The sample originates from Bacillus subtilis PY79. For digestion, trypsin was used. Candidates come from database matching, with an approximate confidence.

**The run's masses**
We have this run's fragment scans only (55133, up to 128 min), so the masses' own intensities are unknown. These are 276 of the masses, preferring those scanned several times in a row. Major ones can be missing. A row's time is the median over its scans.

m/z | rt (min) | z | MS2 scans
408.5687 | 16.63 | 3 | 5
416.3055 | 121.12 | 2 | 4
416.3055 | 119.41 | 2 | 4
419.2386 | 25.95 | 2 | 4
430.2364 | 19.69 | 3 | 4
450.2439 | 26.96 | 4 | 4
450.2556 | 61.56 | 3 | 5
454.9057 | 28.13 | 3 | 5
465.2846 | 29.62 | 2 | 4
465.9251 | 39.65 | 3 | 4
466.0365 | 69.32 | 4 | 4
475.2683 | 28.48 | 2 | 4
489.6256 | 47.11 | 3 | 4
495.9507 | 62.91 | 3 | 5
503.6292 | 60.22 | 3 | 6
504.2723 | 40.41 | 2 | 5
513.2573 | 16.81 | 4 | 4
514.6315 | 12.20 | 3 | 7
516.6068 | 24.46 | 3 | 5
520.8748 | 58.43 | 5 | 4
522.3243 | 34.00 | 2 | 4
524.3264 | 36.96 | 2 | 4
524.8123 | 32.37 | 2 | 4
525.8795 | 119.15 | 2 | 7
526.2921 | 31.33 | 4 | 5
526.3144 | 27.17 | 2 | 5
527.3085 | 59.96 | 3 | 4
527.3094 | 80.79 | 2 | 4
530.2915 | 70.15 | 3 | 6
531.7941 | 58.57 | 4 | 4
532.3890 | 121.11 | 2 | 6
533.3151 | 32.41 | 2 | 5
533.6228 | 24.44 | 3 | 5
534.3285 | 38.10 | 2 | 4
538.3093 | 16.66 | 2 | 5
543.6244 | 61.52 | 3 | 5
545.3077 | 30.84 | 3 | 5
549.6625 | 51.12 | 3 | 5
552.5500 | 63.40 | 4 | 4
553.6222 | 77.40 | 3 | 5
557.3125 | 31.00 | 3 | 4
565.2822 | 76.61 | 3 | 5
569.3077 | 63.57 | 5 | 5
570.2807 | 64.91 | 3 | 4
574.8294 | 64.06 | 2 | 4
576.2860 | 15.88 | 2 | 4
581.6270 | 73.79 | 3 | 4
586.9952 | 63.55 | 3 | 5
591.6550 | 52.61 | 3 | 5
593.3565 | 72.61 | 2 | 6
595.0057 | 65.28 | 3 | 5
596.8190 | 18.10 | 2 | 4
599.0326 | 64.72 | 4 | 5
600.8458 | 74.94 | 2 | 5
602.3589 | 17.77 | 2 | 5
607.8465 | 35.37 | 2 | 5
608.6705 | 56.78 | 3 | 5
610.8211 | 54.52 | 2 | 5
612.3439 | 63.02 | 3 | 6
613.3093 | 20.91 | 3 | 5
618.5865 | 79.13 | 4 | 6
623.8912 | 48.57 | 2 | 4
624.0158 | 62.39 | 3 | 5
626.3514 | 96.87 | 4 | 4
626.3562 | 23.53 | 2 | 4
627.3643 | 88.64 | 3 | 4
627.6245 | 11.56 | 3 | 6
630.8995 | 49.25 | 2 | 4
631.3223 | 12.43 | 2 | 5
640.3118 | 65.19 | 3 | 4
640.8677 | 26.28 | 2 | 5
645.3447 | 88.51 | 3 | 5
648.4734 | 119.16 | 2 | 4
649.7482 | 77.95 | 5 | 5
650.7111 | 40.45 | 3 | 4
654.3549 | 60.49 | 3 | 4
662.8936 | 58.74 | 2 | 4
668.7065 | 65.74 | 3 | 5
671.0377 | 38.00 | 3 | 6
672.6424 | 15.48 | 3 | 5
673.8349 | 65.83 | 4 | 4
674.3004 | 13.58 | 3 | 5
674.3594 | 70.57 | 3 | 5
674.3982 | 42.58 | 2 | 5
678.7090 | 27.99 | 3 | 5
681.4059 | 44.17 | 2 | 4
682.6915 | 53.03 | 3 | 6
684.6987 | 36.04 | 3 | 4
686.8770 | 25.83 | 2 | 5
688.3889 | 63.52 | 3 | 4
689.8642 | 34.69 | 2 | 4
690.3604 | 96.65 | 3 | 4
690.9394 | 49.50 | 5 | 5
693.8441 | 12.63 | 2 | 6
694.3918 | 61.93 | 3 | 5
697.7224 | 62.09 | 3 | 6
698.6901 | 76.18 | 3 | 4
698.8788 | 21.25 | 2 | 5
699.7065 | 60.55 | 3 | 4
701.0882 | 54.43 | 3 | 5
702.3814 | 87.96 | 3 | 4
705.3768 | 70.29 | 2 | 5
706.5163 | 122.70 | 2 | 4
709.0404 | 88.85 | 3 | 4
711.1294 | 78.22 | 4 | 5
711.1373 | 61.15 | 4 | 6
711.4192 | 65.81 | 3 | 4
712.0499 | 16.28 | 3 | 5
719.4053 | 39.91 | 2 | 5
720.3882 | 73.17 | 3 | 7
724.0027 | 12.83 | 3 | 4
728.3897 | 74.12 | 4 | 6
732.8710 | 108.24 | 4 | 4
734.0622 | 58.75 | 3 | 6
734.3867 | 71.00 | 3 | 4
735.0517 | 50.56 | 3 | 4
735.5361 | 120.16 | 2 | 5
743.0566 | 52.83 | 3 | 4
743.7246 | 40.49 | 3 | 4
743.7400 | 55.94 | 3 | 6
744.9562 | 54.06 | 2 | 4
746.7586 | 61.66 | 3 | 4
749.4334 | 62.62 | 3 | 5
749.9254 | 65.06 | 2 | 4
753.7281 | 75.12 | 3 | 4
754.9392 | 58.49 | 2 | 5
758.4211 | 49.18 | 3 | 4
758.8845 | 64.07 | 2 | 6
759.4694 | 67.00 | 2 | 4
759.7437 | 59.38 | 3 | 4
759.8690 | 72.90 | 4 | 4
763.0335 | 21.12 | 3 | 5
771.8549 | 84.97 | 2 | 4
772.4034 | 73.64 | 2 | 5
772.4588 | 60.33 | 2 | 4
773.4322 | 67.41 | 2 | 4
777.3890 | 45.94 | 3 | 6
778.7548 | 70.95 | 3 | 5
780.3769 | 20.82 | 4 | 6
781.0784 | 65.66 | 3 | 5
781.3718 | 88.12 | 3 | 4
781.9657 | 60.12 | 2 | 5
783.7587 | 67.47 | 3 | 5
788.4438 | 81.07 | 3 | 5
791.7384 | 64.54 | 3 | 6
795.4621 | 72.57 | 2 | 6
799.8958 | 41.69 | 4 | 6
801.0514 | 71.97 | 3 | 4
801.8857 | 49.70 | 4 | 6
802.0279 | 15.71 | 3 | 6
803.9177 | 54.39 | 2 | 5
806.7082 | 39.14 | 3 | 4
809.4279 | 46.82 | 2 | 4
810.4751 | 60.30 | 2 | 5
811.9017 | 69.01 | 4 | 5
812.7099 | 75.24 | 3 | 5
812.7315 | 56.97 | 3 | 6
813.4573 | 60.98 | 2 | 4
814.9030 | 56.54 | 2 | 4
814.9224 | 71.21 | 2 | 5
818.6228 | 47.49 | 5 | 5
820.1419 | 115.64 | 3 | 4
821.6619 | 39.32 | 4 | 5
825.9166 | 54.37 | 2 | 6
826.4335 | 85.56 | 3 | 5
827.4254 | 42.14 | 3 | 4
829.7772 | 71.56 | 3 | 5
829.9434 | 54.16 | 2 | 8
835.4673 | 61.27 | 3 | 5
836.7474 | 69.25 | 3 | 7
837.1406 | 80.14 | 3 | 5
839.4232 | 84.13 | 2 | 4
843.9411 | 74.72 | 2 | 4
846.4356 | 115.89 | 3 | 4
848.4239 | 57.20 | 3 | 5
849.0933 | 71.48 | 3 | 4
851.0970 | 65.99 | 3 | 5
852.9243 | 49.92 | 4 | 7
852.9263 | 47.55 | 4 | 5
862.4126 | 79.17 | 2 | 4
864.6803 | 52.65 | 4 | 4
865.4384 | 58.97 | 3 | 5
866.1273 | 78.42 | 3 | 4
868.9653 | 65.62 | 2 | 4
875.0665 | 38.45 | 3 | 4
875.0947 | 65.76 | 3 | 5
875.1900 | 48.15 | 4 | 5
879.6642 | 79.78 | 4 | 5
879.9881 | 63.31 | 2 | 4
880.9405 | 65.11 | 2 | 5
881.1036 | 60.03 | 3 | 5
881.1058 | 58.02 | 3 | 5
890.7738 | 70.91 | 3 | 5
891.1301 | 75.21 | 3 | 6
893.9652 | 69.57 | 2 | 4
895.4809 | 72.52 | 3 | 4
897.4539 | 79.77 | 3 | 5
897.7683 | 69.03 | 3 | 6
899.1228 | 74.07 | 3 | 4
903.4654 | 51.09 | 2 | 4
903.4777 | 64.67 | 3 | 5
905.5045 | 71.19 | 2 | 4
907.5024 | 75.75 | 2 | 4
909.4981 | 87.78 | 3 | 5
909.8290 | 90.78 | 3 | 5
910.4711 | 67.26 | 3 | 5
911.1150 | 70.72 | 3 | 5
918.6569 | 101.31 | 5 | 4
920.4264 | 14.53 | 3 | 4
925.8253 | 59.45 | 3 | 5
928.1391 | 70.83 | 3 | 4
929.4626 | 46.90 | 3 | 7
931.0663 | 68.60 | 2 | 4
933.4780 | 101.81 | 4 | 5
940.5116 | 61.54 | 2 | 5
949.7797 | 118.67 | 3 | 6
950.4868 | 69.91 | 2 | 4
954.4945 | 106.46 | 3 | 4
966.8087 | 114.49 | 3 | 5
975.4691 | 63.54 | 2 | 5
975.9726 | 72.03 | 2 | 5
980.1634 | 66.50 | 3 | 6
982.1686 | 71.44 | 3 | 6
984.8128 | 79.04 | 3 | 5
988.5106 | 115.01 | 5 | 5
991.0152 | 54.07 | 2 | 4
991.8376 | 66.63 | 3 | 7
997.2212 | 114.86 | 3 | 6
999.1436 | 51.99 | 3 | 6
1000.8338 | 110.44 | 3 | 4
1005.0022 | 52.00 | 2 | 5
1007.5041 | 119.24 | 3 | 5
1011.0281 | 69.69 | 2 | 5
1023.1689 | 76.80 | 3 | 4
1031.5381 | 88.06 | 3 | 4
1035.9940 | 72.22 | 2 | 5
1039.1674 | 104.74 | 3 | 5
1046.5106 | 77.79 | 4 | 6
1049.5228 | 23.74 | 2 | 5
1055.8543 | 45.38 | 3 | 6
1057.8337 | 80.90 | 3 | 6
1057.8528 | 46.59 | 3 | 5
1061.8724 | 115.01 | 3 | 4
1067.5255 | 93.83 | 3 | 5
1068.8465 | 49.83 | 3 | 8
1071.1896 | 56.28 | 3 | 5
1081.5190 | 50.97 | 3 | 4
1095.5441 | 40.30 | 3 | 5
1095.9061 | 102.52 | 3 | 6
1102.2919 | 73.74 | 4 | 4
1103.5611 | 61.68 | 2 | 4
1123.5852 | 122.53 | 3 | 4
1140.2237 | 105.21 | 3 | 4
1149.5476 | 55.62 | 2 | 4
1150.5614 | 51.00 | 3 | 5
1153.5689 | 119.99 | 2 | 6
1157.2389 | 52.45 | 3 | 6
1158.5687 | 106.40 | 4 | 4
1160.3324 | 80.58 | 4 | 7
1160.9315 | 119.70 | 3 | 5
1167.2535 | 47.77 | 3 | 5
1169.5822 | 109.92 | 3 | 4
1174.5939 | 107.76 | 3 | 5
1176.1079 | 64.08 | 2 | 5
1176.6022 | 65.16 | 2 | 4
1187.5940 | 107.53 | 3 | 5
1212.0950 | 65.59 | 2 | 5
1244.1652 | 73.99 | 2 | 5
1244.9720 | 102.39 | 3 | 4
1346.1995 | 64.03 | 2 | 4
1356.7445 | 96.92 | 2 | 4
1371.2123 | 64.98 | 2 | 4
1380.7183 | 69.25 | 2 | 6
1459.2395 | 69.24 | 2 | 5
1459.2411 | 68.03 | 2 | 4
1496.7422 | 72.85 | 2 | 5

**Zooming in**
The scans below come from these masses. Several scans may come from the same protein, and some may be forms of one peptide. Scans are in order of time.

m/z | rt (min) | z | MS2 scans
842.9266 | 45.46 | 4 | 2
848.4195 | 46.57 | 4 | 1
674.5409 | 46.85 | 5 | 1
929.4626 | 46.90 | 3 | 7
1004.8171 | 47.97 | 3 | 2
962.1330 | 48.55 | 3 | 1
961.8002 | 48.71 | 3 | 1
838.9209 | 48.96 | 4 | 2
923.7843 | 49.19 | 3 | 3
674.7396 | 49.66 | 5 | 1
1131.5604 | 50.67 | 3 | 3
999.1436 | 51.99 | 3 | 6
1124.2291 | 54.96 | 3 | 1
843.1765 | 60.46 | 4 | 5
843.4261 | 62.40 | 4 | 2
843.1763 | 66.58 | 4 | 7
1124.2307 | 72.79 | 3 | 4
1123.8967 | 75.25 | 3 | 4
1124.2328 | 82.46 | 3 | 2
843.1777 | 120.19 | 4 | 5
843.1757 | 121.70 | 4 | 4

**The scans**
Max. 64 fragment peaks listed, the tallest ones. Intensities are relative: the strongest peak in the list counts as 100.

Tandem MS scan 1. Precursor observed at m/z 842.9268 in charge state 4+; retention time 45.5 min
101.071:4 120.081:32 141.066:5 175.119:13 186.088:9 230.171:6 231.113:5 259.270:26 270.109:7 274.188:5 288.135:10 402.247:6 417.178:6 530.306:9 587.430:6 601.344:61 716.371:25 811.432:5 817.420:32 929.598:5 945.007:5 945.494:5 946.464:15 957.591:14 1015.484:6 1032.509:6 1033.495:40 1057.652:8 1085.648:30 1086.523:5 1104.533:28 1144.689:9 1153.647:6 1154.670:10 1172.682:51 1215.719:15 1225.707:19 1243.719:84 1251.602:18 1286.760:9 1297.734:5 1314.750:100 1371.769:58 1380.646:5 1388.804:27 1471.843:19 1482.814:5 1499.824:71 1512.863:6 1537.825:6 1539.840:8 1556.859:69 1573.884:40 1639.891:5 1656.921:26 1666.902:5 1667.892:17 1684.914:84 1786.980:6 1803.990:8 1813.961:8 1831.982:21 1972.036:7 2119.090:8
Sequences that fit:
- [TMT6plex]-K[TMT6plex]QNQQSAAGQGQFGTEFASETNAQQVR: near certain
From: Small, acid-soluble spore protein gamma-type (sspE, P07784)
Identified fragments: [(101.071, "Imm-Q"), (120.081, "Imm-F"), (175.119, "y1"), (186.088, "internal-GQ"), (230.171, "cleaved tag"), (274.188, "y2"), (402.247, "y3"), (530.306, "y4"), (587.430, "b1"), (601.344, "y5"), (929.598, "a4"), (945.007, "b14^2"), (957.591, "b4"), (1015.484, "y9-NH3"), (1032.509, "y9"), (1057.652, "a5"), (1085.648, "b5"), (1086.523, "y10-NH3"), (1144.689, "a6"), (1154.670, "b6-H2O"), (1172.682, "b6"), (1215.719, "a7"), (1225.707, "b7-H2O"), (1243.719, "b7"), (1286.760, "a8"), (1297.734, "b8-NH3"), (1314.750, "b8"), (1371.769, "b9"), (1471.843, "a10"), (1482.814, "b10-NH3"), (1499.824, "b10"), (1539.840, "b11-NH3"), (1556.859, "b11"), (1656.921, "a12"), (1666.902, "b12-H2O"), (1667.892, "b12-NH3"), (1684.914, "b12"), (1803.990, "a13"), (1813.961, "b13-H2O"), (1831.982, "b13"), (1972.036, "b15-H2O"), (2119.090, "b16")]

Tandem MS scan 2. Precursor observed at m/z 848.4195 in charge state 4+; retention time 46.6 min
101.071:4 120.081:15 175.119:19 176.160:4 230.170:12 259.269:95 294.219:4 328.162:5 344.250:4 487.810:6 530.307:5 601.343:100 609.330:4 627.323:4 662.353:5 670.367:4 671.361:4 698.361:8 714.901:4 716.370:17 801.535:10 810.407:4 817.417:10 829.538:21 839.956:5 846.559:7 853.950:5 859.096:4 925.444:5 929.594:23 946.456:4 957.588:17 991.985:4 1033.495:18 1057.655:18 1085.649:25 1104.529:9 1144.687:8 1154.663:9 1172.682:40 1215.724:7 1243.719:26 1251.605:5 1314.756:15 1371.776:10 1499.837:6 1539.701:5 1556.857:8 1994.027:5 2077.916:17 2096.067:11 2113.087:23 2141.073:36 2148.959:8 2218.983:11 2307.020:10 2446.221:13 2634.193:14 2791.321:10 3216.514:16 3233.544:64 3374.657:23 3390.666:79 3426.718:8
Relative to scan 1, this peptide measures about 21.97 Da heavier. The peaks in common include that scan's b7, b8, b9, b10, b11, y1, y4 and y5. Shifted by that mass: that scan's b16 to 2141.073.
Sequences that fit:
- [TMT6plex]-K[TMT6plex]QNQQSAAGQGQFGTEFASETNAQQVR and a sodium ion in place of a proton (+21.982 Da), position not fixed by the fragments: very likely
From: Small, acid-soluble spore protein gamma-type (sspE, P07784)
Identified fragments: [(101.071, "Imm-Q"), (120.081, "Imm-F"), (175.119, "y1"), (230.170, "cleaved tag"), (294.219, "b1^2"), (328.162, "internal-AQQ"), (530.307, "y4"), (601.343, "y5"), (698.361, "y6-NH3"), (801.535, "a3"), (829.538, "b3"), (929.594, "a4"), (957.588, "b4"), (1057.655, "a5"), (1085.649, "b5"), (1144.687, "a6"), (1154.663, "b6-H2O"), (1172.682, "b6"), (1215.724, "a7"), (1243.719, "b7"), (1314.756, "b8"), (1371.776, "b9"), (1499.837, "b10"), (1556.857, "b11"), (2113.087, "a16"), (2141.073, "b16"), (2446.221, "b19")]

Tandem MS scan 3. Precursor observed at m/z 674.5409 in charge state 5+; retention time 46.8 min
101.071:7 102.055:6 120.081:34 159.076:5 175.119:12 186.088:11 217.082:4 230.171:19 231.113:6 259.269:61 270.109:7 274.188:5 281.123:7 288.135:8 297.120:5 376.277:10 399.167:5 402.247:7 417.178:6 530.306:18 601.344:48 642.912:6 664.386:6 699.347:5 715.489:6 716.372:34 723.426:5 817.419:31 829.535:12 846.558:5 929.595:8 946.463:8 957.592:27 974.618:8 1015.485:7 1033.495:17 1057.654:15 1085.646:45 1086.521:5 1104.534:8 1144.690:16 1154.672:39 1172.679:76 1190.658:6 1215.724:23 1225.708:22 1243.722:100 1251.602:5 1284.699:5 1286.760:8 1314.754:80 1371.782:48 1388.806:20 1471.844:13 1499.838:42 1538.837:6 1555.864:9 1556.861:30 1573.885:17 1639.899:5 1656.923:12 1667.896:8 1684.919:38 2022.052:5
Same neutral mass as scan 1, at another charge. Recurring here: scan 1's b10, b11, b12, y1, y2, y3, y4 and y5.
Sequences that fit:
- [TMT6plex]-K[TMT6plex]QNQQSAAGQGQFGTEFASETNAQQVR: very likely
From: Small, acid-soluble spore protein gamma-type (sspE, P07784)
Identified fragments: [(101.071, "Imm-Q"), (102.055, "Imm-E"), (120.081, "Imm-F"), (159.076, "internal-SA"), (175.119, "y1"), (186.088, "internal-GQ"), (217.082, "internal-SE"), (230.171, "cleaved tag"), (274.188, "y2"), (402.247, "y3"), (530.306, "y4"), (601.344, "y5"), (715.489, "b2"), (829.535, "b3"), (929.595, "a4"), (957.592, "b4"), (1015.485, "y9-NH3"), (1057.654, "a5"), (1085.646, "b5"), (1086.521, "y10-NH3"), (1144.690, "a6"), (1154.672, "b6-H2O"), (1172.679, "b6"), (1215.724, "a7"), (1225.708, "b7-H2O"), (1243.722, "b7"), (1286.760, "a8"), (1314.754, "b8"), (1371.782, "b9"), (1471.844, "a10"), (1499.838, "b10"), (1538.837, "b11-H2O"), (1556.861, "b11"), (1656.923, "a12"), (1667.896, "b12-NH3"), (1684.919, "b12")]

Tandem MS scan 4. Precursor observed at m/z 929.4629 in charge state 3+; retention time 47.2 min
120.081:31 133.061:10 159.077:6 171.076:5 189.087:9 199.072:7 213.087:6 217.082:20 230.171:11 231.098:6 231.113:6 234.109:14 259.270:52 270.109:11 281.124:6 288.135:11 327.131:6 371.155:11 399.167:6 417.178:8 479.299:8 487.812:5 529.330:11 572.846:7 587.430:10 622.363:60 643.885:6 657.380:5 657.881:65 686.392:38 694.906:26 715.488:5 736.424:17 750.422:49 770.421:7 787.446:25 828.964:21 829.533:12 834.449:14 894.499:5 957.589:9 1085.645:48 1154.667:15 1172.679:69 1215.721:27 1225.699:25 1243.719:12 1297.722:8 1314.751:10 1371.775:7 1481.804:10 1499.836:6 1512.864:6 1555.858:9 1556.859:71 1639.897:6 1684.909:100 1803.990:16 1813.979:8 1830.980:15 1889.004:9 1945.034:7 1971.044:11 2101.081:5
Against scan 3, this peptide measures about 582.30 Da lighter. Recurring here: that scan's b5, b6, b7, b8, b9, b10, b11 and b12.
Sequences that fit:
- [TMT6plex]-K[TMT6plex]QNQQSAAGQGQFGTEFASETN: near certain
From: Small, acid-soluble spore protein gamma-type (sspE, P07784)
Identified fragments: [(120.081, "Imm-F"), (133.061, "y1"), (159.077, "internal-SA"), (213.087, "internal-TE-H2O"), (217.082, "y2-NH3"), (230.171, "cleaved tag"), (231.098, "internal-TE"), (234.109, "y2"), (479.299, "b4^2"), (587.430, "b1"), (622.363, "b7^2"), (657.881, "b8^2"), (686.392, "b9^2"), (715.488, "b2"), (750.422, "b10^2"), (770.421, "b11-NH3^2"), (829.533, "b3"), (834.449, "b12-NH3^2"), (957.589, "b4"), (1085.645, "b5"), (1154.667, "b6-H2O"), (1172.679, "b6"), (1215.721, "a7"), (1225.699, "b7-H2O"), (1243.719, "b7"), (1297.722, "b8-NH3"), (1314.751, "b8"), (1371.775, "b9"), (1499.836, "b10"), (1556.859, "b11"), (1684.909, "b12"), (1813.979, "b13-H2O"), (1889.004, "b14"), (2101.081, "b16-H2O")]

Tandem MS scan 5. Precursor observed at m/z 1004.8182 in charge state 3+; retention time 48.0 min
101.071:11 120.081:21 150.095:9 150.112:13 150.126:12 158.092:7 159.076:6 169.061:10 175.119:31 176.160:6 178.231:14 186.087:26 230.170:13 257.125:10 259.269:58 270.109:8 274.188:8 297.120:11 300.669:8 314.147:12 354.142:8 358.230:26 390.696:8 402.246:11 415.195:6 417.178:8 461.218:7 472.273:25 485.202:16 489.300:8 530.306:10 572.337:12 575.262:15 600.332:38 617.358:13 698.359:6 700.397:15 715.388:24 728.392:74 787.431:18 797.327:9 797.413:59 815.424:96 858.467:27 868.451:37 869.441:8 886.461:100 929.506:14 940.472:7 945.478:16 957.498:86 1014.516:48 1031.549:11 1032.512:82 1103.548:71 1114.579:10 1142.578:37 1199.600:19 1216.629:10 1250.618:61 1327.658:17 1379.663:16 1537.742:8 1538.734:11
Sequences that fit:
- [TMT6plex]-QNQQSAAGQGQFGTEFASETNAQQVR as its M+1 isotope: very likely
From: Small, acid-soluble spore protein gamma-type (sspE, P07784)
Identified fragments: [(101.071, "Imm-Q"), (120.081, "Imm-F"), (158.092, "y1-NH3"), (159.076, "internal-SA"), (175.119, "y1"), (186.087, "internal-GQ"), (230.170, "cleaved tag"), (257.125, "internal-QQ"), (274.188, "y2"), (314.147, "internal-QGQ"), (358.230, "b1"), (402.246, "y3"), (415.195, "internal-QQSA"), (461.218, "internal-QGQF"), (472.273, "b2"), (530.306, "y4"), (572.337, "a3"), (600.332, "b3"), (698.359, "y6-NH3"), (700.397, "a4"), (715.388, "y6"), (728.392, "b4"), (787.431, "a5"), (797.413, "b5-H2O"), (815.424, "b5"), (858.467, "a6"), (868.451, "b6-H2O"), (869.441, "b6-NH3"), (886.461, "b6"), (929.506, "a7"), (940.472, "b7-NH3"), (945.478, "y8"), (957.498, "b7"), (1014.516, "b8"), (1032.512, "y9"), (1103.548, "y10"), (1114.579, "a9"), (1142.578, "b9"), (1199.600, "b10"), (1250.618, "y11"), (1327.658, "b11"), (1379.663, "y12"), (1537.742, "y14"), (1538.734, "y14 isotope")]

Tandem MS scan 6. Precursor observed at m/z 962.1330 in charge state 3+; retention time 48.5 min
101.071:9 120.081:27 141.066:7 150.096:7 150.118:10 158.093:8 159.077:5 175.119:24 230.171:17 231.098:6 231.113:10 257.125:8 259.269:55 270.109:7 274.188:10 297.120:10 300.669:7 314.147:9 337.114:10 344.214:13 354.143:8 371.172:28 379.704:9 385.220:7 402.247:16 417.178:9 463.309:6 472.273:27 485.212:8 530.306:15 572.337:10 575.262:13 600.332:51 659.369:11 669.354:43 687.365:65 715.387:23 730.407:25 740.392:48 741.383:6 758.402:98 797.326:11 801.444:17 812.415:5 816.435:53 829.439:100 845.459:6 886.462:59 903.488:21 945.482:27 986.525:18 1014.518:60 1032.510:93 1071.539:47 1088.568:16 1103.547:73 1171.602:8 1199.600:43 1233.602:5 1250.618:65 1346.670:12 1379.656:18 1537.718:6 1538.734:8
Sequences that fit:
- [TMT6plex]-NQQSAAGQGQFGTEFASETDAQQVR: near certain
From: Small, acid-soluble spore protein gamma-type (sspE, P07784) (or a close relative)
Identified fragments: [(101.071, "Imm-Q"), (120.081, "Imm-F"), (141.066, "internal-SA-H2O"), (158.093, "y1-NH3"), (159.077, "internal-SA"), (175.119, "y1"), (230.171, "cleaved tag"), (231.098, "internal-TE"), (257.125, "internal-QQ"), (274.188, "y2"), (314.147, "internal-QGQ"), (344.214, "b1"), (371.172, "internal-GQGQ"), (385.220, "y3-NH3"), (402.247, "y3"), (472.273, "b2"), (530.306, "y4"), (572.337, "a3"), (600.332, "b3"), (659.369, "a4"), (669.354, "b4-H2O"), (687.365, "b4"), (730.407, "a5"), (740.392, "b5-H2O"), (758.402, "b5"), (801.444, "a6"), (812.415, "b6-NH3"), (829.439, "b6"), (886.462, "b7"), (986.525, "a8"), (1014.518, "b8"), (1071.539, "b9"), (1171.602, "a10"), (1199.600, "b10"), (1346.670, "b11")]

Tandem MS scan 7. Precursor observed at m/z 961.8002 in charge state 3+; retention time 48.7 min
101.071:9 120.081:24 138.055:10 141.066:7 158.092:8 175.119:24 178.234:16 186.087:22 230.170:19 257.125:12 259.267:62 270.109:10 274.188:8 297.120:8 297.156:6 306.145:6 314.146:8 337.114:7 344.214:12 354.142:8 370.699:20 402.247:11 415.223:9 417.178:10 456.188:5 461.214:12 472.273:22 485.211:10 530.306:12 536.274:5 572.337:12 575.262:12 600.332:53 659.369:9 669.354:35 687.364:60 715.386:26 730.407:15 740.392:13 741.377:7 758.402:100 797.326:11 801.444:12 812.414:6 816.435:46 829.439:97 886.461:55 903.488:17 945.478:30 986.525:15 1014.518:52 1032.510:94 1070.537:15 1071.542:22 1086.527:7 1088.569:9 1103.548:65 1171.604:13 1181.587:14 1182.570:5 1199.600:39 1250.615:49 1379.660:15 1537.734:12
Against scan 3, the neutral mass is about 485.29 Da lighter. Shared peaks include that scan's y1, y2, y3 and y4.
Sequences that fit:
- [TMT6plex]-NQQSAAGQGQFGTEFASETNAQQVR: near certain
From: Small, acid-soluble spore protein gamma-type (sspE, P07784)
Identified fragments: [(101.071, "Imm-Q"), (120.081, "Imm-F"), (158.092, "y1-NH3"), (175.119, "y1"), (186.087, "internal-GQ"), (230.170, "cleaved tag"), (257.125, "internal-QQ"), (274.188, "y2"), (306.145, "internal-FGT"), (314.146, "internal-QGQ"), (344.214, "b1"), (402.247, "y3"), (461.214, "internal-QGQF"), (472.273, "b2"), (530.306, "y4"), (572.337, "a3"), (600.332, "b3"), (659.369, "a4"), (669.354, "b4-H2O"), (687.364, "b4"), (715.386, "y6"), (730.407, "a5"), (740.392, "b5-H2O"), (741.377, "b5-NH3"), (758.402, "b5"), (801.444, "a6"), (812.414, "b6-NH3"), (816.435, "y7"), (829.439, "b6"), (886.461, "b7"), (945.478, "y8"), (986.525, "a8"), (1014.518, "b8"), (1032.510, "y9"), (1071.542, "b9"), (1086.527, "y10-NH3"), (1103.548, "y10"), (1171.604, "a10"), (1181.587, "b10-H2O"), (1182.570, "b10-NH3"), (1199.600, "b10"), (1250.615, "y11"), (1379.660, "y12"), (1537.734, "y14")]

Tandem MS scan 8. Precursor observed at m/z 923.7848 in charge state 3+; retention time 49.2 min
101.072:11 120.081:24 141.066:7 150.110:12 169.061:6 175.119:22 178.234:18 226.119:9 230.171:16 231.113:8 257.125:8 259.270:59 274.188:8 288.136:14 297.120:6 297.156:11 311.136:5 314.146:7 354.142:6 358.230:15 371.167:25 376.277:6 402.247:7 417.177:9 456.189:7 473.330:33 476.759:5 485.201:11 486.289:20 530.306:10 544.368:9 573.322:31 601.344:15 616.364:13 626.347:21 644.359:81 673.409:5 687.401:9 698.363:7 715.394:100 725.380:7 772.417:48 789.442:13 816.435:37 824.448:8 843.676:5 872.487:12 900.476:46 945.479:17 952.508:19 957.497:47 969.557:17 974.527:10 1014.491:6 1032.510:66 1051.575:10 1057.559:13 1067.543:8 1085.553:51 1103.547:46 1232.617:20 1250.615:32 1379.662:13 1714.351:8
Against scan 7, this peptide measures about 114.05 Da lighter. The peaks in common include that scan's y3, y4, y7, y8, y9, y10, y11 and y12. Shifted by that mass: scan 7's b2 to 358.230 (b1 here), b3 to 486.289 (b2 here), b4 to 573.322 (b3 here), b5 to 644.359 (b4 here), b6 to 715.394 (b5 here).
Sequences that fit:
- [TMT6plex]-QQSAAGQGQFGTEFASETNAQQVR: near certain
From: Small, acid-soluble spore protein gamma-type (sspE, P07784)
Identified fragments: [(101.072, "Imm-Q"), (120.081, "Imm-F"), (175.119, "y1"), (230.171, "cleaved tag"), (257.125, "internal-QQ"), (274.188, "y2"), (314.146, "internal-QGQ"), (358.230, "b1"), (371.167, "internal-GQGQ"), (402.247, "y3"), (486.289, "b2"), (530.306, "y4"), (573.322, "b3"), (601.344, "y5"), (616.364, "a4"), (626.347, "b4-H2O"), (644.359, "b4"), (687.401, "a5"), (698.363, "b5-NH3"), (715.394, "b5"), (772.417, "b6"), (816.435, "y7"), (872.487, "a7"), (900.476, "b7"), (945.479, "y8"), (957.497, "b8"), (1014.491, "y9-H2O"), (1032.510, "y9"), (1057.559, "a9"), (1067.543, "b9-H2O"), (1085.553, "b9"), (1103.547, "y10"), (1232.617, "b10"), (1250.615, "y11"), (1379.662, "y12")]

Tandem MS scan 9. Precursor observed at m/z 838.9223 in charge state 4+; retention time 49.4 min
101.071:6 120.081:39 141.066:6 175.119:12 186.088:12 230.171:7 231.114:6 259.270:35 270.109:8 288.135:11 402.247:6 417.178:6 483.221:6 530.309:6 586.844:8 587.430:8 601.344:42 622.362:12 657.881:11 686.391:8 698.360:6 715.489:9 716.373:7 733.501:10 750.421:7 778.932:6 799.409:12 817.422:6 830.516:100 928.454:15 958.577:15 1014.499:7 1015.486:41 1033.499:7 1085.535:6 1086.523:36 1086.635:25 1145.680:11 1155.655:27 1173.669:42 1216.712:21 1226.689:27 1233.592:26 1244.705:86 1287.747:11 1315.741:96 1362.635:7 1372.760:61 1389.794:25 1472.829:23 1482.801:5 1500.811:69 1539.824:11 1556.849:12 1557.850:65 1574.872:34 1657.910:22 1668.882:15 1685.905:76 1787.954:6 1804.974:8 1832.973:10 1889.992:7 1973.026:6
Compared with scan 6, the neutral mass is about 468.28 Da heavier. Shared peaks include that scan's y1, y3 and y4.
Sequences that fit:
- [TMT6plex]-K[TMT6plex]QNQQSAAGQGQ[Ammonia-loss]FGTEFASETDAQQVR: likely
From: Small, acid-soluble spore protein gamma-type (sspE, P07784) (or a close relative), if the peptide is right
Identified fragments: [(101.071, "Imm-Q"), (120.081, "Imm-F"), (175.119, "y1"), (230.171, "cleaved tag"), (402.247, "y3"), (417.178, "internal-Q[Ammonia-loss]FGT"), (530.309, "y4"), (586.844, "b6^2"), (587.430, "b1"), (601.344, "y5"), (622.362, "b7^2"), (657.881, "b8^2"), (686.391, "b9^2"), (698.360, "y6-H2O"), (715.489, "b2"), (716.373, "y6"), (750.421, "b10^2"), (778.932, "b11^2"), (799.409, "y7-H2O"), (817.422, "y7"), (928.454, "y8-H2O"), (1015.486, "y9-H2O"), (1033.499, "y9"), (1086.523, "y10-H2O"), (1155.655, "b6-NH3"), (1226.689, "b7-NH3"), (1233.592, "y11-H2O"), (1362.635, "y12-H2O"), (1482.801, "b10-NH3"), (1539.824, "b11-NH3"), (1556.849, "b11"), (1973.026, "b15")]

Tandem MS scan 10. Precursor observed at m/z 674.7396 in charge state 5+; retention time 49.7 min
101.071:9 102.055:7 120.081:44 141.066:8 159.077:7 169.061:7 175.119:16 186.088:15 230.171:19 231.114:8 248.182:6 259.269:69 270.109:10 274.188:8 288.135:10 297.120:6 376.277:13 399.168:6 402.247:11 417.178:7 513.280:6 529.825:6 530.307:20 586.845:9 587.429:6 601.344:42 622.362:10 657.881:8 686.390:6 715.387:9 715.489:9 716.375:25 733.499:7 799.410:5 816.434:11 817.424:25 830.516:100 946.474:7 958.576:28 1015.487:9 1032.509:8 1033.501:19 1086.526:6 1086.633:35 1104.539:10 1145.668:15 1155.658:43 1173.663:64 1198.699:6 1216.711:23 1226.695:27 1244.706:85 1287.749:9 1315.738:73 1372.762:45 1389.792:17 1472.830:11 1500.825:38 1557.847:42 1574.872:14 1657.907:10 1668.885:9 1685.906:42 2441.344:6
Compared with scan 6, this peptide measures about 485.28 Da heavier. Shared peaks include scan 6's y1, y2, y3 and y4.
Sequences that fit:
- [TMT6plex]-K[TMT6plex]QNQQSAAGQGQFGTEFASETDAQQVR: near certain
From: Small, acid-soluble spore protein gamma-type (sspE, P07784) (or a close relative)
Identified fragments: [(101.071, "Imm-Q"), (102.055, "Imm-E"), (120.081, "Imm-F"), (175.119, "y1"), (230.171, "cleaved tag"), (274.188, "y2"), (402.247, "y3"), (513.280, "y4-NH3"), (530.307, "y4"), (586.845, "b6^2"), (587.429, "b1"), (601.344, "y5"), (622.362, "b7^2"), (657.881, "b8^2"), (686.390, "b9^2"), (715.489, "b2"), (716.375, "y6"), (799.410, "y7-H2O"), (817.424, "y7"), (1015.487, "y9-H2O"), (1033.501, "y9"), (1086.526, "y10-H2O"), (1104.539, "y10"), (1155.658, "b6-NH3"), (1226.695, "b7-NH3")]

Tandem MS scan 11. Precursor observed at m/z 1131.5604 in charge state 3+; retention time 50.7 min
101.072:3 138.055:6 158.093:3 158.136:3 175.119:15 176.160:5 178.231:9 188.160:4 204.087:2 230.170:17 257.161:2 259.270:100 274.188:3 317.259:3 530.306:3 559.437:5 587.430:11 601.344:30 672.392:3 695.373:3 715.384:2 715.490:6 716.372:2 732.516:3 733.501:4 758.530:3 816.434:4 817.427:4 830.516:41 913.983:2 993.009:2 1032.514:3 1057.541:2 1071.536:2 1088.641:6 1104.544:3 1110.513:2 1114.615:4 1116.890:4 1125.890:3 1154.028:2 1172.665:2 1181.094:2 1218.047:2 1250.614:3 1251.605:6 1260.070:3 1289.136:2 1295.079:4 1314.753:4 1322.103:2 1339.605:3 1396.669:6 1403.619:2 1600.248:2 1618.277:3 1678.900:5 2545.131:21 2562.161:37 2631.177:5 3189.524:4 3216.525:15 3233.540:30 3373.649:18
Against scan 1, this peptide measures about 23.98 Da heavier. Shared peaks include scan 1's b1, b8, y1, y2, y4, y5 and y9.
Sequences that fit:
- [TMT6plex]-K[TMT6plex]QNQQSAAGQGQFGTEFASETNAQQVR with an aluminium ion in place of three protons (+23.958 Da); the site is not settled: very likely
From: Small, acid-soluble spore protein gamma-type (sspE, P07784)
Identified fragments: [(101.072, "Imm-Q"), (158.093, "y1-NH3"), (175.119, "y1"), (230.170, "cleaved tag"), (257.161, "y2-NH3"), (274.188, "y2"), (530.306, "y4"), (559.437, "a1"), (587.430, "b1"), (601.344, "y5"), (715.384, "y6"), (715.490, "b2"), (816.434, "y7"), (1032.514, "y9"), (1125.890, "p-NH3^3"), (1181.094, "b18^2"), (1250.614, "y11"), (1289.136, "b20^2"), (1314.753, "b8"), (1339.605, "y25^2"), (1396.669, "b22^2"), (1403.619, "y12")]

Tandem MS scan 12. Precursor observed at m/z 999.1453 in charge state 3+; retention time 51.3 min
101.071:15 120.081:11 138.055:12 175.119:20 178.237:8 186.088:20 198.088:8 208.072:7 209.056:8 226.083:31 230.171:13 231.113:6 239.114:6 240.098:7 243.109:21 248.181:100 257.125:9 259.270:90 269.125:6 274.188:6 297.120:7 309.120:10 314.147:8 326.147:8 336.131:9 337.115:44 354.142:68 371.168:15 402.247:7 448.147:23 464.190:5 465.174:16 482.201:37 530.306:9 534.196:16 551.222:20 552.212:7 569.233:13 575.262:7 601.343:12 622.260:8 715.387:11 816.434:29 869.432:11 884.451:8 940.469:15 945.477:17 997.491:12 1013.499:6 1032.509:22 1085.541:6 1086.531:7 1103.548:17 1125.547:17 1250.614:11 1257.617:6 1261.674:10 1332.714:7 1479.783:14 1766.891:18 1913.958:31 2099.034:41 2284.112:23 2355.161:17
Sequences that fit:
- [TMT6plex]-QN[Ammonia-loss]QQSAAGQGQFGTEFASETDAQQVR: long shot
- [TMT6plex]-Q[Ammonia-loss]NQQSAAGQGQFGTEFASETDAQQVR: long shot
- [TMT6plex]-QNQQ[Ammonia-loss]SAAGQGQFGTEFASETDAQQVR: long shot
- [TMT6plex]-QNQ[Ammonia-loss]QSAAGQGQFGTEFASETDAQQVR: long shot
The peaks do not settle the modification site.
From: Small, acid-soluble spore protein gamma-type (sspE, P07784) (or a close relative), if the peptide is right
Identified fragments under the best match: [(101.071, "Imm-Q"), (120.081, "Imm-F"), (175.119, "y1"), (230.171, "cleaved tag"), (274.188, "y2"), (402.247, "y3"), (530.306, "y4"), (601.343, "y5"), (869.432, "b6"), (940.469, "b7"), (997.491, "b8"), (1125.547, "b9")]

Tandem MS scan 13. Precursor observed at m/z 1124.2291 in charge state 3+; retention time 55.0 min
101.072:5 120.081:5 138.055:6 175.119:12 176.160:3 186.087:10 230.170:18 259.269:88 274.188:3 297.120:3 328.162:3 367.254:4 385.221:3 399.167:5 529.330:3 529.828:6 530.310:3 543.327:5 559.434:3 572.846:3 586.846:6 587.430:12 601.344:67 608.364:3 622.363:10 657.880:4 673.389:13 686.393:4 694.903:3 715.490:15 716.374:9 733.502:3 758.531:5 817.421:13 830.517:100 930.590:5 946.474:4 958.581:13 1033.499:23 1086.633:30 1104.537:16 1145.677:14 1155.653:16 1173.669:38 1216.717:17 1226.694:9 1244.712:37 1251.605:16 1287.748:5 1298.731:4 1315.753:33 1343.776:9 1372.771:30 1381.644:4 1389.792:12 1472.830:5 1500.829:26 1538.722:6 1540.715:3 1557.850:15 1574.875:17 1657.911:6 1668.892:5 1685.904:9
Compared with scan 1, the neutral mass is about 1.99 Da heavier. The peaks in common include that scan's b1, y1, y2, y4 and y5.
Sequences that fit:
- [TMT6plex]-K[TMT6plex]QN[Deamidated]QQSAAGQGQFGTEFASETN[Deamidated]AQQVR: very likely
From: Small, acid-soluble spore protein gamma-type (sspE, P07784)
Identified fragments: [(101.072, "Imm-Q"), (120.081, "Imm-F"), (175.119, "y1"), (186.087, "internal-GQ"), (230.170, "cleaved tag"), (274.188, "y2"), (328.162, "internal-AQQ"), (385.221, "y3-NH3"), (530.310, "y4"), (559.434, "a1"), (587.430, "b1"), (601.344, "y5"), (715.490, "b2"), (716.374, "y6"), (817.421, "y7"), (830.517, "b3"), (930.590, "a4"), (946.474, "y8"), (958.581, "b4"), (1033.499, "y9"), (1086.633, "b5"), (1104.537, "y10"), (1145.677, "a6"), (1155.653, "b6-H2O"), (1173.669, "b6"), (1216.717, "a7"), (1226.694, "b7-H2O"), (1244.712, "b7"), (1251.605, "y11"), (1287.748, "a8"), (1298.731, "b8-NH3"), (1315.753, "b8"), (1372.771, "b9"), (1472.830, "a10"), (1500.829, "b10"), (1538.722, "y14"), (1557.850, "b11"), (1657.911, "a12"), (1668.892, "b12-NH3"), (1685.904, "b12")]

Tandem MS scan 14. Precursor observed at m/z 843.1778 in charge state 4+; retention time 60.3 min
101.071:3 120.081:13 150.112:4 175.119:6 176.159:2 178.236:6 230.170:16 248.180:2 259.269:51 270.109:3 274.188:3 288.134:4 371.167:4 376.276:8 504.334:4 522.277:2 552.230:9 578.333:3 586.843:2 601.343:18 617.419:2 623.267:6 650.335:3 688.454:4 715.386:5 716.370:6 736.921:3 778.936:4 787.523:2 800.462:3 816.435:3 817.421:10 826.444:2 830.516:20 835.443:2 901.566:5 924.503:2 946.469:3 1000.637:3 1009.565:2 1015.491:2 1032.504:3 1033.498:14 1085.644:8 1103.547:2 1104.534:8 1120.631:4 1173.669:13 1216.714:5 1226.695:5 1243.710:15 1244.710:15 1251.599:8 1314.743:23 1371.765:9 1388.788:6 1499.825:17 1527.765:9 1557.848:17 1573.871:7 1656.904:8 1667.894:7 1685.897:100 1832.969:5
The same neutral mass as scan 10, at another charge, but 11 min later. The peaks in common include that scan's b6^2, y1, y2, y5, y6, y7, y9 and y10.
Sequences that fit:
- [TMT6plex]-K[TMT6plex]QNQQSAAGQGQFGTEFASETDAQQVR: near certain
From: Small, acid-soluble spore protein gamma-type (sspE, P07784) (or a close relative)
Identified fragments: [(101.071, "Imm-Q"), (120.081, "Imm-F"), (175.119, "y1"), (230.170, "cleaved tag"), (274.188, "y2"), (371.167, "internal-QNQ"), (578.333, "b6-NH3^2"), (586.843, "b6^2"), (601.343, "y5"), (716.370, "y6"), (778.936, "b11^2"), (817.421, "y7"), (946.469, "y8"), (1015.491, "y9-H2O"), (1033.498, "y9"), (1085.644, "b5"), (1104.534, "y10"), (1226.695, "b7-NH3"), (1243.710, "b7"), (1244.710, "b7 isotope"), (1251.599, "y11"), (1314.743, "b8"), (1371.765, "b9"), (1499.825, "b10"), (1667.894, "b12-NH3")]

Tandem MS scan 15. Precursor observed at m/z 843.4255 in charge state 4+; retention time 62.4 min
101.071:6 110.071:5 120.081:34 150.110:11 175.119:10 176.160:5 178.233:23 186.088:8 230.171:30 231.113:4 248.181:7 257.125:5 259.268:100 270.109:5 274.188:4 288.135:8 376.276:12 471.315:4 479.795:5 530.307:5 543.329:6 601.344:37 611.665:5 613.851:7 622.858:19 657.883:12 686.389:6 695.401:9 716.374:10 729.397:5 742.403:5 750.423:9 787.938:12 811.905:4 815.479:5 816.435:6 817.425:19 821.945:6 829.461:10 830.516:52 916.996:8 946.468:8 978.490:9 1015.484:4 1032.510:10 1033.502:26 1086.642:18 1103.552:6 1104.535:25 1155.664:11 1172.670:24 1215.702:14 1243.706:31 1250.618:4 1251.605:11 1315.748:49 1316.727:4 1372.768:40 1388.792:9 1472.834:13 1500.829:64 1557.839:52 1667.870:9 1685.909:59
Same neutral mass as scan 13, at another charge, but 7 min later. Shared peaks include scan 13's y4, y5, y6, y7, y8, y9, y10 and y11.
Sequences that fit:
- [TMT6plex]-K[TMT6plex]QN[Deamidated]QQSAAGQGQFGTEFASETN[Deamidated]AQQVR: likely
- [TMT6plex]-K[TMT6plex]Q[Deamidated]NQQSAAGQGQFGTEFASETN[Deamidated]AQQVR: long shot
The peaks do not settle the modification site.
From: Small, acid-soluble spore protein gamma-type (sspE, P07784)
Identified fragments under the best match: [(101.071, "Imm-Q"), (120.081, "Imm-F"), (175.119, "y1"), (186.088, "internal-GQ"), (230.171, "cleaved tag"), (257.125, "internal-QQ"), (274.188, "y2"), (479.795, "b4^2"), (530.307, "y4"), (601.344, "y5"), (613.851, "b7-H2O^2"), (622.858, "b7^2"), (716.374, "y6"), (742.403, "b10-NH3^2"), (817.425, "y7"), (830.516, "b3"), (916.996, "b13^2"), (946.468, "y8"), (1015.484, "y9-H2O"), (1033.502, "y9"), (1086.642, "b5"), (1104.535, "y10"), (1155.664, "b6-H2O"), (1251.605, "y11"), (1315.748, "b8"), (1372.768, "b9"), (1472.834, "a10"), (1500.829, "b10"), (1557.839, "b11"), (1667.870, "b12-H2O"), (1685.909, "b12")]

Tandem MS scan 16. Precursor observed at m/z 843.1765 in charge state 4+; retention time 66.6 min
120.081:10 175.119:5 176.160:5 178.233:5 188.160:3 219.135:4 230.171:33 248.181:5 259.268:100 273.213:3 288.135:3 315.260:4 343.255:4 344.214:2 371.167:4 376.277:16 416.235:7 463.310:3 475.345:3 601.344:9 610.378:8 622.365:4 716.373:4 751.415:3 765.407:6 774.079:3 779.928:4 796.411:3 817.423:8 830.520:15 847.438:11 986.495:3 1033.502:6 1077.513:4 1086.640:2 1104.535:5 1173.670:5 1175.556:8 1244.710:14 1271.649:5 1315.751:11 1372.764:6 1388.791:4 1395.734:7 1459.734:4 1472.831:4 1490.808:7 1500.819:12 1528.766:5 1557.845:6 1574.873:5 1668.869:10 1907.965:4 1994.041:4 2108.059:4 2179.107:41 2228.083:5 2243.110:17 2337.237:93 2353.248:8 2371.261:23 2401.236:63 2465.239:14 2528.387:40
The same precursor as scan 14, but 6 min later. Recurring here: that scan's y1, y5, y6, y7, y9 and y10.
Sequences that fit:
- [TMT6plex]-K[TMT6plex]QNQQSAAGQGQFGTEFASETDAQQVR: very likely
From: Small, acid-soluble spore protein gamma-type (sspE, P07784) (or a close relative)
Identified fragments: [(120.081, "Imm-F"), (175.119, "y1"), (230.171, "cleaved tag"), (601.344, "y5"), (622.365, "b7^2"), (716.373, "y6"), (817.423, "y7"), (1033.502, "y9"), (1104.535, "y10"), (2337.237, "b18")]

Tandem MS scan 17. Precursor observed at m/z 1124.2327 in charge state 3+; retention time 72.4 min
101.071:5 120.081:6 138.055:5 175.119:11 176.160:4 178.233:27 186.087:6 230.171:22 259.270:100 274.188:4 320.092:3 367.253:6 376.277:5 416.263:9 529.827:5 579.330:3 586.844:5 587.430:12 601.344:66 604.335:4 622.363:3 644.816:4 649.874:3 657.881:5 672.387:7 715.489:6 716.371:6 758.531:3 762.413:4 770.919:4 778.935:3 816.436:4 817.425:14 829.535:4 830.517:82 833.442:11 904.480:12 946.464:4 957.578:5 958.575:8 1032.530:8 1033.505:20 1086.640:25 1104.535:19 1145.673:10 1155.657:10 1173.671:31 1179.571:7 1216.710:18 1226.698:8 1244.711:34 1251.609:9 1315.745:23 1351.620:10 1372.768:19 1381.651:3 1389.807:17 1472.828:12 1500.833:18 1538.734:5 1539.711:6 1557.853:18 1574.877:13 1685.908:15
Same precursor as scan 13, but 17 min later. Recurring here: scan 13's y5, y6, y7, y8, y9, y10, y11 and y14.
Sequences that fit:
- [TMT6plex]-K[TMT6plex]QN[Deamidated]QQSAAGQGQFGTEFASETN[Deamidated]AQQVR: likely
- [TMT6plex]-K[TMT6plex]QNQ[Deamidated]QSAAGQGQFGTEFASETN[Deamidated]AQQVR: long shot
The peaks do not settle the modification site.
From: Small, acid-soluble spore protein gamma-type (sspE, P07784)
Identified fragments under the best match: [(101.071, "Imm-Q"), (120.081, "Imm-F"), (175.119, "y1"), (186.087, "internal-GQ"), (230.171, "cleaved tag"), (274.188, "y2"), (587.430, "b1"), (601.344, "y5"), (649.874, "b8-NH3^2"), (715.489, "b2"), (716.371, "y6"), (770.919, "b11-NH3^2"), (817.425, "y7"), (830.517, "b3"), (946.464, "y8"), (958.575, "b4"), (1033.505, "y9"), (1086.640, "b5"), (1104.535, "y10"), (1145.673, "a6"), (1155.657, "b6-H2O"), (1173.671, "b6"), (1216.710, "a7"), (1226.698, "b7-H2O"), (1244.711, "b7"), (1251.609, "y11"), (1315.745, "b8"), (1372.768, "b9"), (1472.828, "a10"), (1500.833, "b10"), (1538.734, "y14"), (1557.853, "b11"), (1685.908, "b12")]

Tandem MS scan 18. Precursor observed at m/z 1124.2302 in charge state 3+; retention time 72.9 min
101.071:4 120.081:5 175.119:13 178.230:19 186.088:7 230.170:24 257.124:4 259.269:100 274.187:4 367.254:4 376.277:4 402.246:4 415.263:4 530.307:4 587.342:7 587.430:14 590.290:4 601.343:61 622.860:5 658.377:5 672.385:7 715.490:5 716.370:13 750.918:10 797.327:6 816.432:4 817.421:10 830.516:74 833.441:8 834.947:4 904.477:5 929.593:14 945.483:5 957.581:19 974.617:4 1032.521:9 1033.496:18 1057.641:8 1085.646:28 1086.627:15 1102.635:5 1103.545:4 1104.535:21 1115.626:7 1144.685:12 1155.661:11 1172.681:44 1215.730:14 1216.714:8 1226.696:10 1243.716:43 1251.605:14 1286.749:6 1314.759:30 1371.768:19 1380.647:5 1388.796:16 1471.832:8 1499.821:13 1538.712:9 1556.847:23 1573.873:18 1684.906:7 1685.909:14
Sequences that fit:
- [TMT6plex]-K[TMT6plex]QN[Deamidated]QQSAAGQGQFGTEFASETN[Deamidated]AQQVR: long shot
- [TMT6plex]-K[TMT6plex]QNQQSAAGQGQFGTEFASETN[Deamidated]AQQVR as its M+1 isotope: long shot
- [TMT6plex]-K[TMT6plex]QNQQSAAGQ[Deamidated]GQFGTEFASETN[Deamidated]AQQVR: long shot
- [TMT6plex]-K[TMT6plex]QNQQSAAGQGQ[Deamidated]FGTEFASETN[Deamidated]AQQVR: long shot
From: Small, acid-soluble spore protein gamma-type (sspE, P07784)
Identified fragments under the best match: [(101.071, "Imm-Q"), (120.081, "Imm-F"), (175.119, "y1"), (230.170, "cleaved tag"), (257.124, "internal-AGQ"), (274.187, "y2"), (402.246, "y3"), (530.307, "y4"), (587.342, "b6^2"), (587.430, "b1"), (601.343, "y5"), (622.860, "b7^2"), (658.377, "b8^2"), (715.490, "b2"), (716.370, "y6"), (750.918, "b10^2"), (817.421, "y7"), (830.516, "b3"), (834.947, "b12-NH3^2"), (1033.496, "y9"), (1086.627, "b5"), (1104.535, "y10"), (1155.661, "b6-H2O"), (1226.696, "b7-H2O"), (1251.605, "y11"), (1380.647, "y12"), (1538.712, "y14"), (1685.909, "b12")]

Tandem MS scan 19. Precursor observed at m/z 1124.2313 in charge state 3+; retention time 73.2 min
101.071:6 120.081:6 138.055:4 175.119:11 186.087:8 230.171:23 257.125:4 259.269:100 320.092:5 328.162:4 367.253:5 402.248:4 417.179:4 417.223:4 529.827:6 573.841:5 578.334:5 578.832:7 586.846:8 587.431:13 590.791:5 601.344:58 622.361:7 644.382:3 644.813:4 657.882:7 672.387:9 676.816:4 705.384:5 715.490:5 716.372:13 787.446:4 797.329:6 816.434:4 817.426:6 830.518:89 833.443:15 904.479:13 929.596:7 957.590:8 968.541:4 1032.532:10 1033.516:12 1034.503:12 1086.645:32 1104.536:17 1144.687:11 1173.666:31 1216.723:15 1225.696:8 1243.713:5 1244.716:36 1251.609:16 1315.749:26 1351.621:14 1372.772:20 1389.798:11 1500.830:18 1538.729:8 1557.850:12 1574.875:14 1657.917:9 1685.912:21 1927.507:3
The same precursor as scan 13, but 18 min later. The peaks in common include scan 13's y1, y5, y6, y7, y9, y10, y11 and y14.
Sequences that fit:
- [TMT6plex]-K[TMT6plex]QN[Deamidated]QQSAAGQGQFGTEFASETN[Deamidated]AQQVR: toss-up
- [TMT6plex]-K[TMT6plex]QNQQSAAGQ[Deamidated]GQFGTEFASETN[Deamidated]AQQVR: long shot
- [TMT6plex]-K[TMT6plex]QNQQ[Deamidated]SAAGQGQFGTEFASETN[Deamidated]AQQVR: long shot
The peaks do not settle the modification site.
From: Small, acid-soluble spore protein gamma-type (sspE, P07784)
Identified fragments under the best match: [(101.071, "Imm-Q"), (120.081, "Imm-F"), (175.119, "y1"), (186.087, "internal-GQ"), (230.171, "cleaved tag"), (257.125, "internal-QQ"), (328.162, "internal-AQQ"), (402.248, "y3"), (578.334, "b6-H2O^2"), (578.832, "b6-NH3^2"), (587.431, "b1"), (601.344, "y5"), (715.490, "b2"), (716.372, "y6"), (817.426, "y7"), (830.518, "b3"), (1033.516, "y9"), (1086.645, "b5"), (1104.536, "y10"), (1173.666, "b6"), (1244.716, "b7"), (1251.609, "y11"), (1315.749, "b8"), (1372.772, "b9"), (1500.830, "b10"), (1538.729, "y14"), (1557.850, "b11"), (1657.917, "a12"), (1685.912, "b12")]

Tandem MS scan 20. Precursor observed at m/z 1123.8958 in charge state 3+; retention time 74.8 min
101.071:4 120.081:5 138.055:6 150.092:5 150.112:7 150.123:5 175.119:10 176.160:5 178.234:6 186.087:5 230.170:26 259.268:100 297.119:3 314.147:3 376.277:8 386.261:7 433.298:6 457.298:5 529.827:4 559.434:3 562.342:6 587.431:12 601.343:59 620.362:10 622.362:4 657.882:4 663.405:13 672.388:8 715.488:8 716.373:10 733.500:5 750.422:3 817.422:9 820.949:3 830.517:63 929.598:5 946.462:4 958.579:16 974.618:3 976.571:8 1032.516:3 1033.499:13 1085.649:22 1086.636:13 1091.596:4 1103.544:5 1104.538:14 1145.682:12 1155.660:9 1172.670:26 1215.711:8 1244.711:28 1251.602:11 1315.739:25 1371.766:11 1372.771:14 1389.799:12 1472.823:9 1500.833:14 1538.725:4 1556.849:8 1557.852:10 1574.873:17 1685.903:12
Same neutral mass as scan 10, in a different charge state, but 25 min later. The peaks in common include scan 10's b7^2, b8^2, y1, y5, y6, y7, y9 and y10.
Sequences that fit:
- [TMT6plex]-K[TMT6plex]QNQQSAAGQGQFGTEFASETDAQQVR: near certain
From: Small, acid-soluble spore protein gamma-type (sspE, P07784) (or a close relative)
Identified fragments: [(101.071, "Imm-Q"), (120.081, "Imm-F"), (175.119, "y1"), (230.170, "cleaved tag"), (314.147, "internal-QGQ"), (559.434, "a1"), (587.431, "b1"), (601.343, "y5"), (622.362, "b7^2"), (657.882, "b8^2"), (715.488, "b2"), (716.373, "y6"), (750.422, "b10^2"), (817.422, "y7"), (946.462, "y8"), (1033.499, "y9"), (1085.649, "b5"), (1104.538, "y10"), (1155.660, "b6-NH3"), (1172.670, "b6"), (1251.602, "y11"), (1371.766, "b9"), (1372.771, "b9 isotope"), (1538.725, "y14"), (1556.849, "b11"), (1557.852, "b11 isotope")]

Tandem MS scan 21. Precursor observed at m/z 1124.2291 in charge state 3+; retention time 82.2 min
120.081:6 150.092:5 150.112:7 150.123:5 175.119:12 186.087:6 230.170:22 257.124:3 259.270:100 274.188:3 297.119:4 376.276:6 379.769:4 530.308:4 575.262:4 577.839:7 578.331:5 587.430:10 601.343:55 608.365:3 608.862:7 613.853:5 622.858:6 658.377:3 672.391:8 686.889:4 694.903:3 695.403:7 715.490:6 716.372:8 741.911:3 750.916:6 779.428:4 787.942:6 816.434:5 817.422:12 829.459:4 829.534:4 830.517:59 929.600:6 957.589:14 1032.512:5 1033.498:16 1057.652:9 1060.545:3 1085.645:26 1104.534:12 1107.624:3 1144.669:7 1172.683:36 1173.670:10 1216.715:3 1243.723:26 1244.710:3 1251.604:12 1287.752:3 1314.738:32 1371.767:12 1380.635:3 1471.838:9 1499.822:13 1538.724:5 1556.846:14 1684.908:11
Same precursor as scan 13, but 27 min later. A modification may sit on another residue here, which would move the fragments between the two sites. Shared peaks include that scan's y4, y5, y6, y7, y9, y10, y11 and y14.
Sequences that fit:
- [TMT6plex]-K[TMT6plex]QNQQ[Deamidated]SAAGQGQFGTEFASETN[Deamidated]AQQVR: toss-up
- [TMT6plex]-K[TMT6plex]QN[Deamidated]QQSAAGQGQFGTEFASETN[Deamidated]AQQVR: long shot
The peaks do not settle the modification site.
From: Small, acid-soluble spore protein gamma-type (sspE, P07784), if the peptide is right
Identified fragments under the best match: [(120.081, "Imm-F"), (175.119, "y1"), (230.170, "cleaved tag"), (257.124, "internal-AGQ"), (274.188, "y2"), (530.308, "y4"), (578.331, "b6-H2O^2"), (587.430, "b1"), (601.343, "y5"), (613.853, "b7-H2O^2"), (622.858, "b7^2"), (658.377, "b8^2"), (686.889, "b9^2"), (715.490, "b2"), (716.372, "y6"), (741.911, "b10-H2O^2"), (750.916, "b10^2"), (779.428, "b11^2"), (817.422, "y7"), (829.534, "b3"), (929.600, "a4"), (957.589, "b4"), (1033.498, "y9"), (1060.545, "b16^2"), (1104.534, "y10"), (1173.670, "b6"), (1216.715, "a7"), (1244.710, "b7"), (1251.604, "y11"), (1380.635, "y12"), (1538.724, "y14")]

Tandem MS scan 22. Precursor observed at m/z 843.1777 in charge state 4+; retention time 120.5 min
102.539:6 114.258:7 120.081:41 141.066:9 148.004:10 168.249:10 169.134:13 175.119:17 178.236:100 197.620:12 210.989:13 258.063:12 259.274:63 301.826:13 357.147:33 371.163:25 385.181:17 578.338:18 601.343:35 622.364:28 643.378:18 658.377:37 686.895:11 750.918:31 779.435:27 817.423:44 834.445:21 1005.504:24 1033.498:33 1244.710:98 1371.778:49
Same precursor as scan 14, but 60 min later. Shared peaks include scan 14's b9, y1, y5, y7 and y9.
Sequences that fit:
- [TMT6plex]-K[TMT6plex]QNQQSAAGQGQFGTEFASETDAQQVR: toss-up
- [TMT6plex]-K[TMT6plex]QNQQSAAGQGQFGTEFASETN[Deamidated]AQQVR: long shot
From: Small, acid-soluble spore protein gamma-type (sspE, P07784) (or a close relative), if the peptide is right
Identified fragments under the best match: [(120.081, "Imm-F"), (175.119, "y1"), (601.343, "y5"), (622.364, "b7^2"), (817.423, "y7"), (834.445, "b12-NH3^2"), (1033.498, "y9"), (1371.778, "b9")]

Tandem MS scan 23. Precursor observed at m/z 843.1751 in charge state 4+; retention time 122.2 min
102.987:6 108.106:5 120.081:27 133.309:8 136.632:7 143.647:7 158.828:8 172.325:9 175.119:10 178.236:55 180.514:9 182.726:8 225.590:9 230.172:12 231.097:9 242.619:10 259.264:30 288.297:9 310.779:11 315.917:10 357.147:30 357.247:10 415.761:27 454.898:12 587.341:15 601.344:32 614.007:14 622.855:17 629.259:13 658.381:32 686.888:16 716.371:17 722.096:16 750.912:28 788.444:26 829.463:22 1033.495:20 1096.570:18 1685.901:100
Compared with scan 13, this peptide measures about 0.99 Da lighter. Shared peaks include scan 13's b12, y1 and y5.
Sequences that fit:
- [TMT6plex]-K[TMT6plex]QN[Deamidated]QQSAAGQGQFGTEFASETNAQQVR: likely
- [TMT6plex]-K[TMT6plex]Q[Deamidated]NQQSAAGQGQFGTEFASETNAQQVR: long shot
The peaks do not settle the modification site.
From: Small, acid-soluble spore protein gamma-type (sspE, P07784)
Identified fragments under the best match: [(120.081, "Imm-F"), (175.119, "y1"), (230.172, "cleaved tag"), (231.097, "internal-TE"), (415.761, "b3^2"), (587.341, "b6^2"), (601.344, "y5"), (622.855, "b7^2"), (686.888, "b9^2"), (750.912, "b10^2"), (1685.901, "b12")]

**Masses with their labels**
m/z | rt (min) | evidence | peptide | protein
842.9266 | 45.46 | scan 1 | [TMT6plex]-K[TMT6plex]QNQQSAAGQGQFGTEFASETNAQQVR | sspE
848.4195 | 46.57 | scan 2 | [TMT6plex]-K[TMT6plex]QNQQSAAGQGQFGTEFASETNAQQVR + a sodium ion in place of a proton (+21.982 Da) (site open) | sspE
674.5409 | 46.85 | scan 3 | [TMT6plex]-K[TMT6plex]QNQQSAAGQGQFGTEFASETNAQQVR | sspE
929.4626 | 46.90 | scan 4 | [TMT6plex]-K[TMT6plex]QNQQSAAGQGQFGTEFASETN | sspE
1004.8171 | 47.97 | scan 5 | [TMT6plex]-QNQQSAAGQGQFGTEFASETNAQQVR as its M+1 isotope | sspE
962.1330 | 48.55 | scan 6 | [TMT6plex]-NQQSAAGQGQFGTEFASETDAQQVR | sspE (or a close relative)
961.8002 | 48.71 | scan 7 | [TMT6plex]-NQQSAAGQGQFGTEFASETNAQQVR | sspE
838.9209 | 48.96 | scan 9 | [TMT6plex]-K[TMT6plex]QNQQSAAGQGQ[Ammonia-loss]FGTEFASETDAQQVR (uncertain) | sspE (or a close relative), if the peptide is right
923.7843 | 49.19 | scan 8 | [TMT6plex]-QQSAAGQGQFGTEFASETNAQQVR | sspE
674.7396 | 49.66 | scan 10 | [TMT6plex]-K[TMT6plex]QNQQSAAGQGQFGTEFASETDAQQVR | sspE (or a close relative)
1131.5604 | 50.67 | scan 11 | [TMT6plex]-K[TMT6plex]QNQQSAAGQGQFGTEFASETNAQQVR + an aluminium ion in place of three protons (+23.958 Da) (site open) | sspE
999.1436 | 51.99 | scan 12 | [TMT6plex]-QN[Ammonia-loss]QQSAAGQGQFGTEFASETDAQQVR (only a guess) | sspE (or a close relative), if the peptide is right
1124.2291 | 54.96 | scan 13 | [TMT6plex]-K[TMT6plex]QN[Deamidated]QQSAAGQGQFGTEFASETN[Deamidated]AQQVR | sspE
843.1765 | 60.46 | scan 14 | [TMT6plex]-K[TMT6plex]QNQQSAAGQGQFGTEFASETDAQQVR | sspE (or a close relative)
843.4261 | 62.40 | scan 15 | [TMT6plex]-K[TMT6plex]QN[Deamidated]QQSAAGQGQFGTEFASETN[Deamidated]AQQVR (site uncertain) | sspE
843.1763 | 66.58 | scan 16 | [TMT6plex]-K[TMT6plex]QNQQSAAGQGQFGTEFASETDAQQVR | sspE (or a close relative)
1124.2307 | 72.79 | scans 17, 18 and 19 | [TMT6plex]-K[TMT6plex]QN[Deamidated]QQSAAGQGQFGTEFASETN[Deamidated]AQQVR (site uncertain) | sspE
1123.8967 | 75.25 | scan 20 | [TMT6plex]-K[TMT6plex]QNQQSAAGQGQFGTEFASETDAQQVR | sspE (or a close relative)
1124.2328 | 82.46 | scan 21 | [TMT6plex]-K[TMT6plex]QNQQ[Deamidated]SAAGQGQFGTEFASETN[Deamidated]AQQVR (uncertain) | sspE, if the peptide is right
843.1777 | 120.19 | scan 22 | [TMT6plex]-K[TMT6plex]QNQQSAAGQGQFGTEFASETDAQQVR (uncertain) | sspE (or a close relative), if the peptide is right
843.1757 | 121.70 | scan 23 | [TMT6plex]-K[TMT6plex]QN[Deamidated]QQSAAGQGQFGTEFASETNAQQVR (site uncertain) | sspE

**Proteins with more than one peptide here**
- Scans 1, 2, 3, 4, 5, 6, 7, 8, 10, 11, 13, 14, 15, 16, 17, 18, 19, 20 and 23: 7 peptides of Small, acid-soluble spore protein gamma-type (sspE, P07784). These scans cover residues 17-43 of its 84 residues. 2 of the peptides could also come from a close relative. Scans 9, 12, 21 and 22 may belong here too.